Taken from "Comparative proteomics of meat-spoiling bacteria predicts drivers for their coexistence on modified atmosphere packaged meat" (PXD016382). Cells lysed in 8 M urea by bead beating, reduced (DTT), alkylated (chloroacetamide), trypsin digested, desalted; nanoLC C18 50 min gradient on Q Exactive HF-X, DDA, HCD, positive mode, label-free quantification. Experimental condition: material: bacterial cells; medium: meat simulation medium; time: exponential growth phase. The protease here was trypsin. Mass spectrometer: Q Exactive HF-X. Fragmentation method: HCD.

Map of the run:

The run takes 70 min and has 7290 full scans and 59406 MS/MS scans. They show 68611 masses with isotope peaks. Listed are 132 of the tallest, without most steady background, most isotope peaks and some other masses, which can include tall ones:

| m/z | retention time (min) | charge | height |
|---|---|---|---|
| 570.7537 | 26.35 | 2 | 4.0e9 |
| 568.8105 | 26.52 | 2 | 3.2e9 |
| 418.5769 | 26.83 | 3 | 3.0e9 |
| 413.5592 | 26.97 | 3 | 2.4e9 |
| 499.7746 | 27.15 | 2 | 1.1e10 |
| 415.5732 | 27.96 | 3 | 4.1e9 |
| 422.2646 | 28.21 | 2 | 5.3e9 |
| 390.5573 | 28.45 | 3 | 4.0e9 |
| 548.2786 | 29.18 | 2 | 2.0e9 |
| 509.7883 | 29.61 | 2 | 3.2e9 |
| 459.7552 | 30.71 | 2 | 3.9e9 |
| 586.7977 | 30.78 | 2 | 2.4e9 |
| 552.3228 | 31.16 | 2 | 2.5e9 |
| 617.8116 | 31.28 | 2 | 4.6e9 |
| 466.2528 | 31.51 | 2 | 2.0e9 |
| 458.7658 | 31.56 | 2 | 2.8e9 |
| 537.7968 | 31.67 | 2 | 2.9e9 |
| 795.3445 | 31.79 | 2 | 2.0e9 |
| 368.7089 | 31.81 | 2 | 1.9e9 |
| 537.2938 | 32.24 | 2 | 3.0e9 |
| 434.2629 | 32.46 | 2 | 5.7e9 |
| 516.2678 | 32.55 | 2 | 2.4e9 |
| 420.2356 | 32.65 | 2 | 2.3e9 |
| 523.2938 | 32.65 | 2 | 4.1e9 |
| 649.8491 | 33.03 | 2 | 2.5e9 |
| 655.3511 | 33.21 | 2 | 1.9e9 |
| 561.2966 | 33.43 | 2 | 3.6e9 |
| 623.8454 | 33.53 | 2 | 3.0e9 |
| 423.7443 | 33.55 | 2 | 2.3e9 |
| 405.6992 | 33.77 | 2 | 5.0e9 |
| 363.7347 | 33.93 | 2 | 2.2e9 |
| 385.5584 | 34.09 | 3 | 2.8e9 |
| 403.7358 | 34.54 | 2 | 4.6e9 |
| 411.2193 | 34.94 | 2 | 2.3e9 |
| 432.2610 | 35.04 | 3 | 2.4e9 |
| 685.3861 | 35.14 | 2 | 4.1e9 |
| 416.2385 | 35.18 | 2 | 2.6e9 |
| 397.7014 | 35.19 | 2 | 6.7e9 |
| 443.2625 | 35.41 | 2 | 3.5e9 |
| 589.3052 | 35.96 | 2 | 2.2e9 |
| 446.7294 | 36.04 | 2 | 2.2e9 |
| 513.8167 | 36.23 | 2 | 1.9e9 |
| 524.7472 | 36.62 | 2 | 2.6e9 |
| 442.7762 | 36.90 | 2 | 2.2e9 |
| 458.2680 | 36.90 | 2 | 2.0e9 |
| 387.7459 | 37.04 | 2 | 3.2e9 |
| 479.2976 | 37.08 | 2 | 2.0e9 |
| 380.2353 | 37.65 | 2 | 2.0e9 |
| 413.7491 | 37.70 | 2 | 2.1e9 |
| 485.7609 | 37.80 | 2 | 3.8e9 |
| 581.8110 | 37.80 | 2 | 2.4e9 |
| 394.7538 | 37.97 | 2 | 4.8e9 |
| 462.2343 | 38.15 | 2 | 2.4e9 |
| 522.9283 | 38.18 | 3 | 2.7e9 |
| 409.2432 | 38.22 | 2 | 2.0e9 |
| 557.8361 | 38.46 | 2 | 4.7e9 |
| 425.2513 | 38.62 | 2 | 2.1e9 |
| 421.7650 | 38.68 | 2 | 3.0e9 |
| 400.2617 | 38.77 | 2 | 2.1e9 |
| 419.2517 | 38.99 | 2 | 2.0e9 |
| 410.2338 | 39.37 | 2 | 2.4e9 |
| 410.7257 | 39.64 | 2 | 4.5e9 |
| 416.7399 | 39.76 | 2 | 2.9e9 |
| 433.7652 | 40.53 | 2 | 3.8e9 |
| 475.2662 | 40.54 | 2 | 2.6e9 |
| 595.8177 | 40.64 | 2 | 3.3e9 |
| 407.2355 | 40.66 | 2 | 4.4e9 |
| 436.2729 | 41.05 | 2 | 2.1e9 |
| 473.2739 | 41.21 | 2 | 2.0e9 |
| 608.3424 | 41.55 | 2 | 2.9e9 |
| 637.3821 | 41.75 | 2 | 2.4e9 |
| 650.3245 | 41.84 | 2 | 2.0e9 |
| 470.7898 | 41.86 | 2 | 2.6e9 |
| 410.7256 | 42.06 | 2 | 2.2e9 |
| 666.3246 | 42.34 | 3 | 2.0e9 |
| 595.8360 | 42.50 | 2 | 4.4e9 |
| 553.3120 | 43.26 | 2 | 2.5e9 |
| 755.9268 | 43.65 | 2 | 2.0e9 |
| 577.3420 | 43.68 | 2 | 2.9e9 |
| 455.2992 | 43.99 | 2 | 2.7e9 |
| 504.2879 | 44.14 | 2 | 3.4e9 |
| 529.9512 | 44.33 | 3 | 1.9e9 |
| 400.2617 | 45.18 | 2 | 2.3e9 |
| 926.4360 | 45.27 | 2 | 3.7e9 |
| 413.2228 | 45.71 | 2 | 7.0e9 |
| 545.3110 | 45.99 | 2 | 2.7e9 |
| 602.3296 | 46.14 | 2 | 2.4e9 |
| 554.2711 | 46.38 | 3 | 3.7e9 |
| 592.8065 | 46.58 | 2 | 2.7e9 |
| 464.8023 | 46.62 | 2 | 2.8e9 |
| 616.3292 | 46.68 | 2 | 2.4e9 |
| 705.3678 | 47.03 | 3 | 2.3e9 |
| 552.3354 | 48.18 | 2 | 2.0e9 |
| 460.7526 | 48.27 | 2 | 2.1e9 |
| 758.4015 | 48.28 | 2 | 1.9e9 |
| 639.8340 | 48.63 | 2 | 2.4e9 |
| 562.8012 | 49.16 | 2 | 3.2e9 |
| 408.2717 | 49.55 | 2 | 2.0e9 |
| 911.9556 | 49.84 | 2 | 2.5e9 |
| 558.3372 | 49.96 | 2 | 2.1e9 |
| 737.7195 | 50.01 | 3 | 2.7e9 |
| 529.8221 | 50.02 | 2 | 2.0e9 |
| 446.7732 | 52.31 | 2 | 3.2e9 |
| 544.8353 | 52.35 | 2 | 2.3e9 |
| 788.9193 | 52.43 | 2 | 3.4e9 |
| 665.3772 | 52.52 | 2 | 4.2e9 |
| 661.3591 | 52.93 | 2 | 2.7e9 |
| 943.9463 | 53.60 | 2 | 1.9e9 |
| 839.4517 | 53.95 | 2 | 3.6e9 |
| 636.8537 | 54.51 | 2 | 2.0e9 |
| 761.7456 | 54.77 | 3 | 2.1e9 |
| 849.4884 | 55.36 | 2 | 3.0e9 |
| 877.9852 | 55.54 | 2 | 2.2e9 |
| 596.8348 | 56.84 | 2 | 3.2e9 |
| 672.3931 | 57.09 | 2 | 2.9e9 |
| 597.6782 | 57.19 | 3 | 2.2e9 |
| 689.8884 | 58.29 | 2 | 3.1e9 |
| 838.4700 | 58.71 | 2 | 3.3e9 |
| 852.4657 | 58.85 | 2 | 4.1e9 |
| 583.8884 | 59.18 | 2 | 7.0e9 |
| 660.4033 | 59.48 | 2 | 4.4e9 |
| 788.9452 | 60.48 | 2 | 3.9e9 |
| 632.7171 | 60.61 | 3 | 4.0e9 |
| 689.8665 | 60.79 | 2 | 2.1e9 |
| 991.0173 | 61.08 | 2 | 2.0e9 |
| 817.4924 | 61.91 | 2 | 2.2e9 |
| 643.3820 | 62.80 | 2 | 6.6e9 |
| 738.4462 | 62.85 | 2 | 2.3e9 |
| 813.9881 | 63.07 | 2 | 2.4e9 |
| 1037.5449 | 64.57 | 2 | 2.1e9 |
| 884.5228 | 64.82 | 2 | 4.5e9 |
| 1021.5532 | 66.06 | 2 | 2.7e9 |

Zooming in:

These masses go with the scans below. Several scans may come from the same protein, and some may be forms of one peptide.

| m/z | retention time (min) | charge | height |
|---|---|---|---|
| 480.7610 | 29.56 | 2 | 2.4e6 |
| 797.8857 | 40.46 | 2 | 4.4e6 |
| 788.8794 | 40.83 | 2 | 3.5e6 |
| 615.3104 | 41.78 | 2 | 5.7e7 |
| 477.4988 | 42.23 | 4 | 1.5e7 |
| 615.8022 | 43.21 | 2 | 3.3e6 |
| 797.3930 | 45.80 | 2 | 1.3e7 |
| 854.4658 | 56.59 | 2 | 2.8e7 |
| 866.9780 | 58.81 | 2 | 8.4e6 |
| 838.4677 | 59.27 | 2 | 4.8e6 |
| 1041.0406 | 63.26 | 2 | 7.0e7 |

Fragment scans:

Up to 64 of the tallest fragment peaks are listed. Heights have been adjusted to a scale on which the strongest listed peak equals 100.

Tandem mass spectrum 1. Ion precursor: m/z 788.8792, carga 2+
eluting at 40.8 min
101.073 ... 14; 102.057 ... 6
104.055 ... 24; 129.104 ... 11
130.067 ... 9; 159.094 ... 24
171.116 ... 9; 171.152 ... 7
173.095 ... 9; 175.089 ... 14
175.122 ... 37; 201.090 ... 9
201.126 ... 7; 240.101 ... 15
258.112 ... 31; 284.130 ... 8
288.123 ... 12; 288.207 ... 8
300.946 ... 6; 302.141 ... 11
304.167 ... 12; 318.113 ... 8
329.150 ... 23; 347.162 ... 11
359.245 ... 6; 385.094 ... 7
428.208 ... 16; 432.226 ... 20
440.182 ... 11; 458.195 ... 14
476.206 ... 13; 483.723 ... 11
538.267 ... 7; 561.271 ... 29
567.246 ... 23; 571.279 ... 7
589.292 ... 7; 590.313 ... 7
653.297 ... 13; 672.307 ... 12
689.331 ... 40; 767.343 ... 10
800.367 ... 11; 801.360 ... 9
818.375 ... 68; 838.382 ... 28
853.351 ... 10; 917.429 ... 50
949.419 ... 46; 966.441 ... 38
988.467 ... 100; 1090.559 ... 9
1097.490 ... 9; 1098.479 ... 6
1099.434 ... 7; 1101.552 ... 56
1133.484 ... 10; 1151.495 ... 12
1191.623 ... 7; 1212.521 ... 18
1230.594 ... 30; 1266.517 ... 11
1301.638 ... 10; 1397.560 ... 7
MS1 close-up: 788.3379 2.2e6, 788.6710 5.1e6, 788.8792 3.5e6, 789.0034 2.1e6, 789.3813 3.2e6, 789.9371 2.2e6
Likeliest peptide: SSTAELAN[Ammonia-loss]ETC[Carbamidomethyl]AAIR - 0.70
From: Triosephosphate isomerase (tpiA, A0A1D2K0X9), if the peptide is right
Ion assignments: 102.057 immonium E | 175.122 y1 | 258.112 b3-H2O | 284.130 int(TAE-H2O) | 288.207 y2 | 302.141 int(TAE) | 329.150 b4-H2O | 347.162 b4 | 359.245 y3 | 458.195 b5-H2O | 476.206 b5 | 571.279 b6-H2O | 589.292 b6 | 590.313 y5 | 917.429 y8 | 988.467 y9 | 1101.552 y10 | 1230.594 y11 | 1301.638 y12

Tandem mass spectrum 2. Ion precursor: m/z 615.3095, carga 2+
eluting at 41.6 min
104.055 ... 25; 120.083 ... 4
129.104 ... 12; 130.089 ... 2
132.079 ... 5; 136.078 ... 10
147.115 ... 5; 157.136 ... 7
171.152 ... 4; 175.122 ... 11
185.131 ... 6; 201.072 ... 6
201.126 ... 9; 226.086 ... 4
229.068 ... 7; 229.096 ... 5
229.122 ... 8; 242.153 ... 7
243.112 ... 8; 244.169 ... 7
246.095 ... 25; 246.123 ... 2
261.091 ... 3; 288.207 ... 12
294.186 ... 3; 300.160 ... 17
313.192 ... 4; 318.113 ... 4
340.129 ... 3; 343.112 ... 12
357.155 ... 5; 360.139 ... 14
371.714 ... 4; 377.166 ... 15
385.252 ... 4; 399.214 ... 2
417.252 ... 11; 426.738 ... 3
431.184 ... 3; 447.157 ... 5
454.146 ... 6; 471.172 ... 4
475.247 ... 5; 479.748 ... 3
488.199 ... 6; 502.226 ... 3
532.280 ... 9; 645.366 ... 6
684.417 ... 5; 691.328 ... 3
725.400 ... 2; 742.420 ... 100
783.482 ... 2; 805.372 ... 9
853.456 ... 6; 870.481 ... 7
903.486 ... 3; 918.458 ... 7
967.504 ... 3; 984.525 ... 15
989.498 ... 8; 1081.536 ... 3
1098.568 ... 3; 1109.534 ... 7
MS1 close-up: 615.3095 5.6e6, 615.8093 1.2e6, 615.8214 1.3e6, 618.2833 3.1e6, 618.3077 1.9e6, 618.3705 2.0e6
Likeliest peptide: MNNQPLDELR - 0.99
From: 3-deoxy-D-arabino-heptulosonate 7-phosphate synthase chorismate mutase-isozyme 3 (aroX, A0A1D2KA86)
Ion assignments: 104.055 immonium M | 175.122 y1 | 201.126 int(LD-CO) | 229.068 b2-NH3 | 229.096 int(NN) | 229.122 int(LD) | 243.112 int(NQ) | 246.095 b2 | 288.207 y2 | 343.112 b3-NH3 | 357.155 int(NNQ) | 360.139 b3 | 371.714 y6^2+ | 417.252 y3 | 426.738 y7-H2O^2+ | 471.172 b4-NH3 | 488.199 b4 | 532.280 y4 | 645.366 y5 | 725.400 y6-NH3 | 742.420 y6 | 853.456 y7-NH3 | 870.481 y7 | 967.504 y8-NH3 | 984.525 y8 | 1081.536 y9-NH3 | 1098.568 y9

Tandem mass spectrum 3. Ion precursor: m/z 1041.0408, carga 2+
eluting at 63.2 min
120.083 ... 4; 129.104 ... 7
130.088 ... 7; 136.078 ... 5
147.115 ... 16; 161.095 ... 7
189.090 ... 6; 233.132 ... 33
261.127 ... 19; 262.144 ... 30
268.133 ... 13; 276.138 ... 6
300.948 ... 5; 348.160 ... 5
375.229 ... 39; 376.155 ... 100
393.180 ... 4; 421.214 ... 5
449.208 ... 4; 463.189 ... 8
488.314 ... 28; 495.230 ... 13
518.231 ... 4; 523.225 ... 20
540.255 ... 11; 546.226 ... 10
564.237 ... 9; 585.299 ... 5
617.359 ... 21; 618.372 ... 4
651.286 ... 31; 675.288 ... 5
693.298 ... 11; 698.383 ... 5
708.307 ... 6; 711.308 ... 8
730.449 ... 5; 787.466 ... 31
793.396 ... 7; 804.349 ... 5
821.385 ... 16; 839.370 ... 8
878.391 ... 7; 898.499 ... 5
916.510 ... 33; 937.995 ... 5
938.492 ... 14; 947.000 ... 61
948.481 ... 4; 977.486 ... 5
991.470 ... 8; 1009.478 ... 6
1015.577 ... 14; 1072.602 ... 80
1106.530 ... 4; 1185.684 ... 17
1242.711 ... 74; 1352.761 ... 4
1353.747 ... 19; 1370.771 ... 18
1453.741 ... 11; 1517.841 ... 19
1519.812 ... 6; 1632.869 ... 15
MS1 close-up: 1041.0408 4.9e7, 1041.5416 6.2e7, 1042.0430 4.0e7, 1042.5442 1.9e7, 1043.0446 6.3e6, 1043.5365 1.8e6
Likeliest peptide: TSPYDFQGLGVEGLEILDK - 0.99
From: 3-deoxy-D-arabino-heptulosonate 7-phosphate synthase chorismate mutase-isozyme 3 (aroX, A0A1D2KA86)
Ion assignments: 120.083 immonium F | 129.104 y1-H2O | 130.088 y1-NH3 | 136.078 immonium Y | 147.115 y1 | 161.095 a2 | 189.090 b2 | 233.132 int(PY-CO) | 261.127 int(PY) | 262.144 y2 | 268.133 b3-H2O | 276.138 int(FQ) | 348.160 int(SPY) | 375.229 y3 | 376.155 int(PYD) | 421.214 a4 | 449.208 b4 | 463.189 int(SPYD) | 488.314 y4 | 523.225 int(PYDF) | 546.226 b5-H2O | 564.237 b5 | 617.359 y5 | 651.286 int(PYDFQ) | 693.298 b6-H2O | 708.307 int(PYDFQG) | 711.308 b6 | 730.449 y6 | 787.466 y7 | 839.370 b7 | 898.499 y8-H2O | 916.510 y8 | 937.995 y17-H2O^2+ | 938.492 y17-NH3^2+ | 947.000 y17^2+ | 991.470 b9-H2O | 1009.478 b9 | 1015.577 y9 | 1072.602 y10 | 1185.684 y11 | 1242.711 y12 | 1352.761 y13-H2O | 1353.747 y13-NH3 | 1370.771 y13 | 1517.841 y14 | 1632.869 y15

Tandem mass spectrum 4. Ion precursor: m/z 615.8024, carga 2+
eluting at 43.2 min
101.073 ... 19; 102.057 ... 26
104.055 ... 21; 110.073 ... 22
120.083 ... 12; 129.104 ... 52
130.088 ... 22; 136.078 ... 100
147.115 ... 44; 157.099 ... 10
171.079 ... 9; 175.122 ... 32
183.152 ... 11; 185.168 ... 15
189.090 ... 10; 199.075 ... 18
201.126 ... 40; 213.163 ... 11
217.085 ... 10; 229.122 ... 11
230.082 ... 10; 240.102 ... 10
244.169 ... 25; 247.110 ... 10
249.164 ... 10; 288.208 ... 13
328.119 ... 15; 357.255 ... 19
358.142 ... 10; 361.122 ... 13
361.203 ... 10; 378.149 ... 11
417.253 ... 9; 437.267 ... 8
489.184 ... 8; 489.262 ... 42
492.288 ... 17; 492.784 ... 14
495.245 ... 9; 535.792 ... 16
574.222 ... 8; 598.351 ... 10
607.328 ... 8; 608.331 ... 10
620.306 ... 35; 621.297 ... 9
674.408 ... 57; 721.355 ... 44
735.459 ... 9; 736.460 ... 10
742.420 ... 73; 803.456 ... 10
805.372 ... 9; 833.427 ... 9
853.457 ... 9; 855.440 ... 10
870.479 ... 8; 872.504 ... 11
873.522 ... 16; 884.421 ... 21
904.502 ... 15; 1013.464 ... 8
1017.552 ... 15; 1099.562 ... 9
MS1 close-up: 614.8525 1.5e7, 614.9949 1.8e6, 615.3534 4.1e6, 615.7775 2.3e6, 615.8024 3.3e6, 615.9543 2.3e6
Against scan 2, the neutral mass is about 0.99 Da heavier. Shared peaks include that scan's y1, y2, y3, y6 and y7. Moved by the same mass: that scan's b3 to 361.122, b4 to 489.184, y9 to 1099.562.
Likeliest peptide: MN[Deamidated]NQPLDELR - 0.85; MNN[Deamidated]QPLDELR - 0.10
From: 3-deoxy-D-arabino-heptulosonate 7-phosphate synthase chorismate mutase-isozyme 3 (aroX, A0A1D2KA86)
Ion assignments for the leading candidate: 101.073 immonium Q | 102.057 immonium E | 104.055 immonium M | 175.122 y1 | 288.208 y2 | 361.122 b3 | 417.253 y3 | 489.184 b4 | 742.420 y6 | 853.457 y7-NH3 | 870.479 y7 | 1099.562 y9

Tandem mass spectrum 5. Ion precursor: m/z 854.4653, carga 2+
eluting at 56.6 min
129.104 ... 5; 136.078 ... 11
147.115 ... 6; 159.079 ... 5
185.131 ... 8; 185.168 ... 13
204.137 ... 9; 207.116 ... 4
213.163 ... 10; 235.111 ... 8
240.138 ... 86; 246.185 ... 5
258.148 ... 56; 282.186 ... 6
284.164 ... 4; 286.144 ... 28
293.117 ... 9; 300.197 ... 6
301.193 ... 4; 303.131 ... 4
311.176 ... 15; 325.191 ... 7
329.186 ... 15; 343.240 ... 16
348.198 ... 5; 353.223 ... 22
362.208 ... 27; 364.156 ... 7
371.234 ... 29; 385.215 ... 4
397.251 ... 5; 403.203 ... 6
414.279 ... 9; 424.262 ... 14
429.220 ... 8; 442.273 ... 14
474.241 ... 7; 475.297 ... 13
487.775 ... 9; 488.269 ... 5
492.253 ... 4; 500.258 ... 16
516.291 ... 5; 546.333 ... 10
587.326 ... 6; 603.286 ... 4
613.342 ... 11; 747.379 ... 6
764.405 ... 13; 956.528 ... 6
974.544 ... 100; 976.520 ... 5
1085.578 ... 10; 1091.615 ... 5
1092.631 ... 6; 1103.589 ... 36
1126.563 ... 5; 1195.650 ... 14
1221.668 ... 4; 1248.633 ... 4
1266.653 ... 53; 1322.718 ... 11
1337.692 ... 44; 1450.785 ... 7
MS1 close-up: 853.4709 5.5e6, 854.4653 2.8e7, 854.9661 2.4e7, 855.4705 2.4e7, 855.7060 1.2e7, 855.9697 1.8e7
Likeliest peptide: ASVIAYEPIW[Dioxidation]AIGTGK - 0.90
From: Triosephosphate isomerase (tpiA, A0A1D2K0X9)
Ion assignments: 129.104 y1-H2O | 136.078 immonium Y | 147.115 y1 | 159.079 b2 | 185.131 int(IA) | 185.168 int(VI-CO) | 204.137 y2 | 207.116 int(AY-CO) | 213.163 int(VI) | 235.111 int(AY) | 240.138 b3-H2O | 258.148 b3 | 282.186 int(SVI-H2O) | 293.117 int(YE) | 300.197 int(SVI) | 329.186 int(IGTG) | 343.240 a4 | 348.198 int(IAY) | 353.223 b4-H2O | 362.208 y4 | 364.156 int(AYE) | 371.234 b4 | 403.203 int(IW[Dioxidation]A) | 414.279 a5 | 424.262 b5-H2O | 429.220 int(PIW[Dioxidation]) | 442.273 b5 | 475.297 y5 | 487.775 y9^2+ | 500.258 int(PIW[Dioxidation]A) | 516.291 int(IW[Dioxidation]AI) | 546.333 y6 | 587.326 b6-H2O | 613.342 int(PIW[Dioxidation]AI) | 747.379 y7-NH3 | 764.405 y7 | 956.528 y9-H2O | 974.544 y9 | 1085.578 y10-H2O | 1103.589 y10 | 1248.633 y11-H2O | 1266.653 y11 | 1337.692 y12 | 1450.785 y13

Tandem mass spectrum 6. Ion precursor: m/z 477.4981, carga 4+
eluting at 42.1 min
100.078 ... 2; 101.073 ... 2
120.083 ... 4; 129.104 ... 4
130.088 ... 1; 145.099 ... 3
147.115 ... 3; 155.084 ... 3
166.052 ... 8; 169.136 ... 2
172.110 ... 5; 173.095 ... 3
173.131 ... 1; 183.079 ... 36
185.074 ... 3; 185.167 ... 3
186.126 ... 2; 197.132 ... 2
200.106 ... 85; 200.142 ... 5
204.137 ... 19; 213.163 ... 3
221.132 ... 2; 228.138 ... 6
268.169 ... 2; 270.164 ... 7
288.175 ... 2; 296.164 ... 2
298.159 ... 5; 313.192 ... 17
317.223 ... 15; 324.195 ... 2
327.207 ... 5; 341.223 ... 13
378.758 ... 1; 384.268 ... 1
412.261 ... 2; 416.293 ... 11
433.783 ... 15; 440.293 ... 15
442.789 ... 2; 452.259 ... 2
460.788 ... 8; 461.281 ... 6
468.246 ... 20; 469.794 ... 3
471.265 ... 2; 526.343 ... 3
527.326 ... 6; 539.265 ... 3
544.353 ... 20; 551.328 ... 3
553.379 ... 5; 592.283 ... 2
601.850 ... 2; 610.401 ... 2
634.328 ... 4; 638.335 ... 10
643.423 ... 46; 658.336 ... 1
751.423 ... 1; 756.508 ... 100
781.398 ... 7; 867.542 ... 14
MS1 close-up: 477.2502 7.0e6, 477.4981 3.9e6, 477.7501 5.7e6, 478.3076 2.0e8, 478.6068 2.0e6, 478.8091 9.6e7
Likeliest peptide: QETHLPVMVDVTHSTGR - 0.60
From: 3-deoxy-D-arabino-heptulosonate 7-phosphate synthase chorismate mutase-isozyme 3 (aroX, A0A1D2KA86), if the peptide is right
Ion assignments: 101.073 a1 | 539.265 y5-H2O | 592.283 b5-NH3 | 658.336 y6

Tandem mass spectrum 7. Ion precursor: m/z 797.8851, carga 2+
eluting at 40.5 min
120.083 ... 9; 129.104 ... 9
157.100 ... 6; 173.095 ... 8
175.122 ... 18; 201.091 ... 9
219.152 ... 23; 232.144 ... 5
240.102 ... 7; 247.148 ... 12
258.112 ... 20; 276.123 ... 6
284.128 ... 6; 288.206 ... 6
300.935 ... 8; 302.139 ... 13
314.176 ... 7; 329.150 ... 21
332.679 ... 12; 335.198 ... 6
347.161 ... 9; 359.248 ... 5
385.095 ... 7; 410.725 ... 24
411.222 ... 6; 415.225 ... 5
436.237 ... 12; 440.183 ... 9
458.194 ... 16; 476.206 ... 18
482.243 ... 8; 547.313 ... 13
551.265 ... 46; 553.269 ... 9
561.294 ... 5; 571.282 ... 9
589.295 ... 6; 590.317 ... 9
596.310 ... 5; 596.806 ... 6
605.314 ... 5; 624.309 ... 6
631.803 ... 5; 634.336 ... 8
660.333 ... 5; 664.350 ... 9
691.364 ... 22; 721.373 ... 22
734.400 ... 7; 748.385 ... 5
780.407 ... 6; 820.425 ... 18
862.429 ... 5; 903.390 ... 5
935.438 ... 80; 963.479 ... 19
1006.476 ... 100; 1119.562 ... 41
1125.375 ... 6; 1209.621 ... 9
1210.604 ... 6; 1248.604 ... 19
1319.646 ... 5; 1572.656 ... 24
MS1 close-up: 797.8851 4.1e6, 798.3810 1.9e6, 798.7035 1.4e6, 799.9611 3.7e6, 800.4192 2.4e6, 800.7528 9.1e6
Likeliest peptide: SSTAELAN[Deamidated]ETC[Carbamidomethyl]AAIR - 0.95
From: Triosephosphate isomerase (tpiA, A0A1D2K0X9)
Ion assignments: 173.095 int(TA) | 175.122 y1 | 201.091 int(AE) | 258.112 b3-H2O | 276.123 b3 | 284.128 int(TAE-H2O) | 288.206 y2 | 302.139 int(TAE) | 314.176 int(AEL) | 329.150 b4-H2O | 347.161 b4 | 359.248 y3 | 415.225 int(TAEL) | 458.194 b5-H2O | 476.206 b5 | 561.294 a6 | 571.282 b6-H2O | 589.295 b6 | 590.317 y5 | 660.333 b7 | 691.364 y6 | 935.438 y8 | 1006.476 y9 | 1119.562 y10 | 1248.604 y11 | 1319.646 y12

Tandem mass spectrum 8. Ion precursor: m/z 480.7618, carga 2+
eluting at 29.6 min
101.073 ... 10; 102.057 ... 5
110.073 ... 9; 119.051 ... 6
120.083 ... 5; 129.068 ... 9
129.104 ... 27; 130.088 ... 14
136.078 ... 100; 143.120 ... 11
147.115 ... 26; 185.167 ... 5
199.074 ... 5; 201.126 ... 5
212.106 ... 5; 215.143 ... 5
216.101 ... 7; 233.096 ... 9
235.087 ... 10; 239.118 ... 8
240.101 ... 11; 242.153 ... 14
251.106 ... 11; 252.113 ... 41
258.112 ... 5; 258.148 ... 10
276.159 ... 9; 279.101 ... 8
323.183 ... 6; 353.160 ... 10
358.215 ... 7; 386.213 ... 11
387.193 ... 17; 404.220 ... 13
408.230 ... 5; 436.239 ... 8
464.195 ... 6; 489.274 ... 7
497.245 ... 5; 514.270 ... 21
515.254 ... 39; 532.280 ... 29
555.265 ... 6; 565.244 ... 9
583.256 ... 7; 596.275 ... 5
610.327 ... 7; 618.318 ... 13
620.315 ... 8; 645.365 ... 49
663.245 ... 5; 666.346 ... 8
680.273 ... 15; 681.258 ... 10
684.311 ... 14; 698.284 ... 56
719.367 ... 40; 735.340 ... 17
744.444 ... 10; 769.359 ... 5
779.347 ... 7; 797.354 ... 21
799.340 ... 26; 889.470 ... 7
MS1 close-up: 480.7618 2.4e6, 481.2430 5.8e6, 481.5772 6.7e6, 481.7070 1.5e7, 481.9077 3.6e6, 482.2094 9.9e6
Likeliest peptide: AGLTEDQVK - 0.99
From: Triosephosphate isomerase (tpiA, A0A1D2K0X9)
Ion assignments: 101.073 a2 | 102.057 immonium E | 129.068 b2 | 129.104 y1-H2O | 130.088 y1-NH3 | 147.115 y1 | 242.153 b3 | 436.239 y8-H2O^2+ | 489.274 y4 | 618.318 y5 | 719.367 y6 | 889.470 y8

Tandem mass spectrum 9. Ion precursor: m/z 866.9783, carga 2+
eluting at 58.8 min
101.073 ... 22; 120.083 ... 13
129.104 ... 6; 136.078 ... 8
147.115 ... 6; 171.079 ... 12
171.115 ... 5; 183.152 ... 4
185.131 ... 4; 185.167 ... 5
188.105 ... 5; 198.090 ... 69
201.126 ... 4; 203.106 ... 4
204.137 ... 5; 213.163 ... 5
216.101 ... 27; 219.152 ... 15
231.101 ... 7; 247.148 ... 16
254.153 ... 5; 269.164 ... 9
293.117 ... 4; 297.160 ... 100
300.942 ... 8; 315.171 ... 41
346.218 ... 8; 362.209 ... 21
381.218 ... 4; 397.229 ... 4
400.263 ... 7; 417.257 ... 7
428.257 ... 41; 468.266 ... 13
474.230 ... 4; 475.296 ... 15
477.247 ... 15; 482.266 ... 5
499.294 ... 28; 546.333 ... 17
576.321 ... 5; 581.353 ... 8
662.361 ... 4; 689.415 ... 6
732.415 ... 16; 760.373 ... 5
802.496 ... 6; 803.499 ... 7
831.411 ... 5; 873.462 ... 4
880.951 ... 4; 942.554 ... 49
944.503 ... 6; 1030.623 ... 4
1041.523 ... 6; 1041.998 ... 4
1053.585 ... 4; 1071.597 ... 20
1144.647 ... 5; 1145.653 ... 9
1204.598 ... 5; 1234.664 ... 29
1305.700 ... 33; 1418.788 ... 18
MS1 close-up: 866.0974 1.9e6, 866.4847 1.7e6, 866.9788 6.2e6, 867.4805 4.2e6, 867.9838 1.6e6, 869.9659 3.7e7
Relative to scan 5, the neutral mass is about 25.03 Da heavier. Recurring here: scan 5's y1, y2, y4, y5 and y6.
Likeliest peptide: [Carbamidomethyl]-ASVIAYEPIWAIGTGK - 0.75
From: Triosephosphate isomerase (tpiA, A0A1D2K0X9), if the peptide is right
Ion assignments: 101.073 a1 | 129.104 y1-H2O | 136.078 immonium Y | 147.115 y1 | 171.115 int(IG) | 185.131 int(IA) | 185.167 int(VI-CO) | 188.105 a2 | 198.090 b2-H2O | 204.137 y2 | 213.163 int(VI) | 216.101 b2 | 293.117 int(YE) | 297.160 b3-H2O | 315.171 b3 | 362.209 y4 | 397.229 int(PIW) | 400.263 a4 | 428.257 b4 | 468.266 int(PIWA) | 475.296 y5 | 499.294 b5 | 546.333 y6 | 581.353 int(PIWAI) | 662.361 b6 | 732.415 y7 | 942.554 y9 | 1053.585 y10-H2O | 1071.597 y10 | 1234.664 y11 | 1305.700 y12 | 1418.788 y13

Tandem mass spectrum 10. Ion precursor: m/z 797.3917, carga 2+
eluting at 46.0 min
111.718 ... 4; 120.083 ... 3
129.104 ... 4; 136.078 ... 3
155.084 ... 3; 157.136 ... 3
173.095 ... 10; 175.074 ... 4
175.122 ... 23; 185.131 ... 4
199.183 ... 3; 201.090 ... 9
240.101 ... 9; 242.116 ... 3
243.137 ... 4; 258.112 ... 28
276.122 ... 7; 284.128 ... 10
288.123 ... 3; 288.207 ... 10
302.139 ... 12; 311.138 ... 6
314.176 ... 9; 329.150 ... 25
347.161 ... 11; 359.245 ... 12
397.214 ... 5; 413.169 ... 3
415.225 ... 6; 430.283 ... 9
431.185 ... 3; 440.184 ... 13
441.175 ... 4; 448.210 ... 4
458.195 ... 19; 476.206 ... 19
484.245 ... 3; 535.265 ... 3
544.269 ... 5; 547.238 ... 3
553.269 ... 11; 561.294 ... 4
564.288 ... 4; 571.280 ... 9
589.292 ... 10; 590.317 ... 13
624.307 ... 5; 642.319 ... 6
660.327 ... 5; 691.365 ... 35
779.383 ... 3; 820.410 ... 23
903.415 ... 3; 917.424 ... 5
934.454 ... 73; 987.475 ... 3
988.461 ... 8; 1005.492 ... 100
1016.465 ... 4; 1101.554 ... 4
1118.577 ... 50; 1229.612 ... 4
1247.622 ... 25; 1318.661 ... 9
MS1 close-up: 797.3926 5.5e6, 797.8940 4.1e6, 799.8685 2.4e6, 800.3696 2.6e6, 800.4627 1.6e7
Against scan 7, this peptide measures about 0.99 Da lighter. Shared peaks include that scan's b5, b6, b7, y1, y2, y3, y5 and y6. Moved by the same mass: scan 7's y8 to 934.454, y9 to 1005.492, y10 to 1118.577, y11 to 1247.622, y12 to 1318.661.
Likeliest peptide: SSTAELANETC[Carbamidomethyl]AAIR - 0.99
From: Triosephosphate isomerase (tpiA, A0A1D2K0X9)
Ion assignments: 155.084 int(TA-H2O) | 157.136 int(LA-CO) | 173.095 int(TA) | 175.074 b2 | 175.122 y1 | 185.131 int(LA) | 201.090 int(AE) | 243.137 int(EL) | 258.112 b3-H2O | 276.122 b3 | 284.128 int(TAE-H2O) | 288.207 y2 | 302.139 int(TAE) | 314.176 int(AEL) | 329.150 b4-H2O | 347.161 b4 | 359.245 y3 | 415.225 int(TAEL) | 430.283 y4 | 448.210 a5 | 458.195 b5-H2O | 476.206 b5 | 561.294 a6 | 571.280 b6-H2O | 589.292 b6 | 590.317 y5 | 642.319 b7-H2O | 660.327 b7 | 691.365 y6 | 820.410 y7 | 903.415 b9 | 917.424 y8-NH3 | 934.454 y8 | 987.475 y9-H2O | 988.461 y9-NH3 | 1005.492 y9 | 1101.554 y10-NH3 | 1118.577 y10 | 1229.612 y11-H2O | 1247.622 y11 | 1318.661 y12

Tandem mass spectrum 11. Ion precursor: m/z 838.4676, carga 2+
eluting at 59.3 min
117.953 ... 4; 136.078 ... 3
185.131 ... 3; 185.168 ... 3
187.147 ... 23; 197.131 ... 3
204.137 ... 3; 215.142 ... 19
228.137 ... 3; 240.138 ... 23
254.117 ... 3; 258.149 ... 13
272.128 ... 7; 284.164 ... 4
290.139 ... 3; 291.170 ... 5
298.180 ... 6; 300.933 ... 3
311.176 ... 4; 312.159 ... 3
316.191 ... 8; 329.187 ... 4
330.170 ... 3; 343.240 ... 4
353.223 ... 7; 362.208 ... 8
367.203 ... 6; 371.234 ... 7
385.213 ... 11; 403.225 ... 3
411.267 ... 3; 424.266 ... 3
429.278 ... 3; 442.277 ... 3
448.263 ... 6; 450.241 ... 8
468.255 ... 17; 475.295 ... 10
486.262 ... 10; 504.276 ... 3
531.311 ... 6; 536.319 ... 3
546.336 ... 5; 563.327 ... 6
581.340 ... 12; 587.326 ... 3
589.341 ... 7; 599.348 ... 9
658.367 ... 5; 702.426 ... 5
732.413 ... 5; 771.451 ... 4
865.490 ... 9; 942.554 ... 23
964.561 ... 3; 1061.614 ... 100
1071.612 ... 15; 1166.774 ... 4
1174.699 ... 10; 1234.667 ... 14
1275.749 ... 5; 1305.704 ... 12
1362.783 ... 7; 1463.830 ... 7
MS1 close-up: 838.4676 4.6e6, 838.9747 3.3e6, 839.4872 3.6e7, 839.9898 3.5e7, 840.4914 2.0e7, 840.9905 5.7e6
Against scan 5, the neutral mass is about 32.00 Da lighter. Recurring here: that scan's b3, b4, y2, y4, y5 and y6. Shifted by that mass: scan 5's y7 to 732.413, y9 to 942.554, y11 to 1234.667, y12 to 1305.704.
Likeliest peptide: ASVIAYEPIWAIGTGK - 0.99
From: Triosephosphate isomerase (tpiA, A0A1D2K0X9)
Ion assignments: 136.078 immonium Y | 204.137 y2 | 240.138 b3-H2O | 258.149 b3 | 329.187 int(IGTG) | 343.240 a4 | 353.223 b4-H2O | 362.208 y4 | 371.234 b4 | 475.295 y5 | 546.336 y6 | 587.326 b6-H2O | 732.413 y7 | 942.554 y9 | 1234.667 y11 | 1305.704 y12

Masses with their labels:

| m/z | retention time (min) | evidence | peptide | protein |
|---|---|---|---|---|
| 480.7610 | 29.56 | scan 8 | AGLTEDQVK | tpiA |
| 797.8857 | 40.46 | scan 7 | SSTAELAN[Deamidated]ETC[Carbamidomethyl]AAIR | tpiA |
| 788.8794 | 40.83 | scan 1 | SSTAELAN[Ammonia-loss]ETC[Carbamidomethyl]AAIR (uncertain) | tpiA, if the peptide is right |
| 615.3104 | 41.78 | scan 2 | MNNQPLDELR | aroX |
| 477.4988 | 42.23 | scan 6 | QETHLPVMVDVTHSTGR (uncertain) | aroX, if the peptide is right |
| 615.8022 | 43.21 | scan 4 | MN[Deamidated]NQPLDELR (site uncertain) | aroX |
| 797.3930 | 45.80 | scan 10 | SSTAELANETC[Carbamidomethyl]AAIR | tpiA |
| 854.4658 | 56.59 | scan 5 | ASVIAYEPIW[Dioxidation]AIGTGK | tpiA |
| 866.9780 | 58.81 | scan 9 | [Carbamidomethyl]-ASVIAYEPIWAIGTGK (uncertain) | tpiA, if the peptide is right |
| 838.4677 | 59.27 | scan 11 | ASVIAYEPIWAIGTGK | tpiA |
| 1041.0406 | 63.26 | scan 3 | TSPYDFQGLGVEGLEILDK | aroX |

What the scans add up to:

- Scans 2, 3 and 4: 2 peptides of 3-deoxy-D-arabino-heptulosonate 7-phosphate synthase chorismate mutase-isozyme 3 (aroX, A0A1D2KA86). These scans cover residues 1-10 and 158-176 of its 356 residues. Scan 6 may belong here too.
- Scans 5, 7, 8, 10 and 11: 3 peptides of Triosephosphate isomerase (tpiA, A0A1D2K0X9). These scans cover residues 152-191 of its 251 residues. Scans 1 and 9 may belong here too.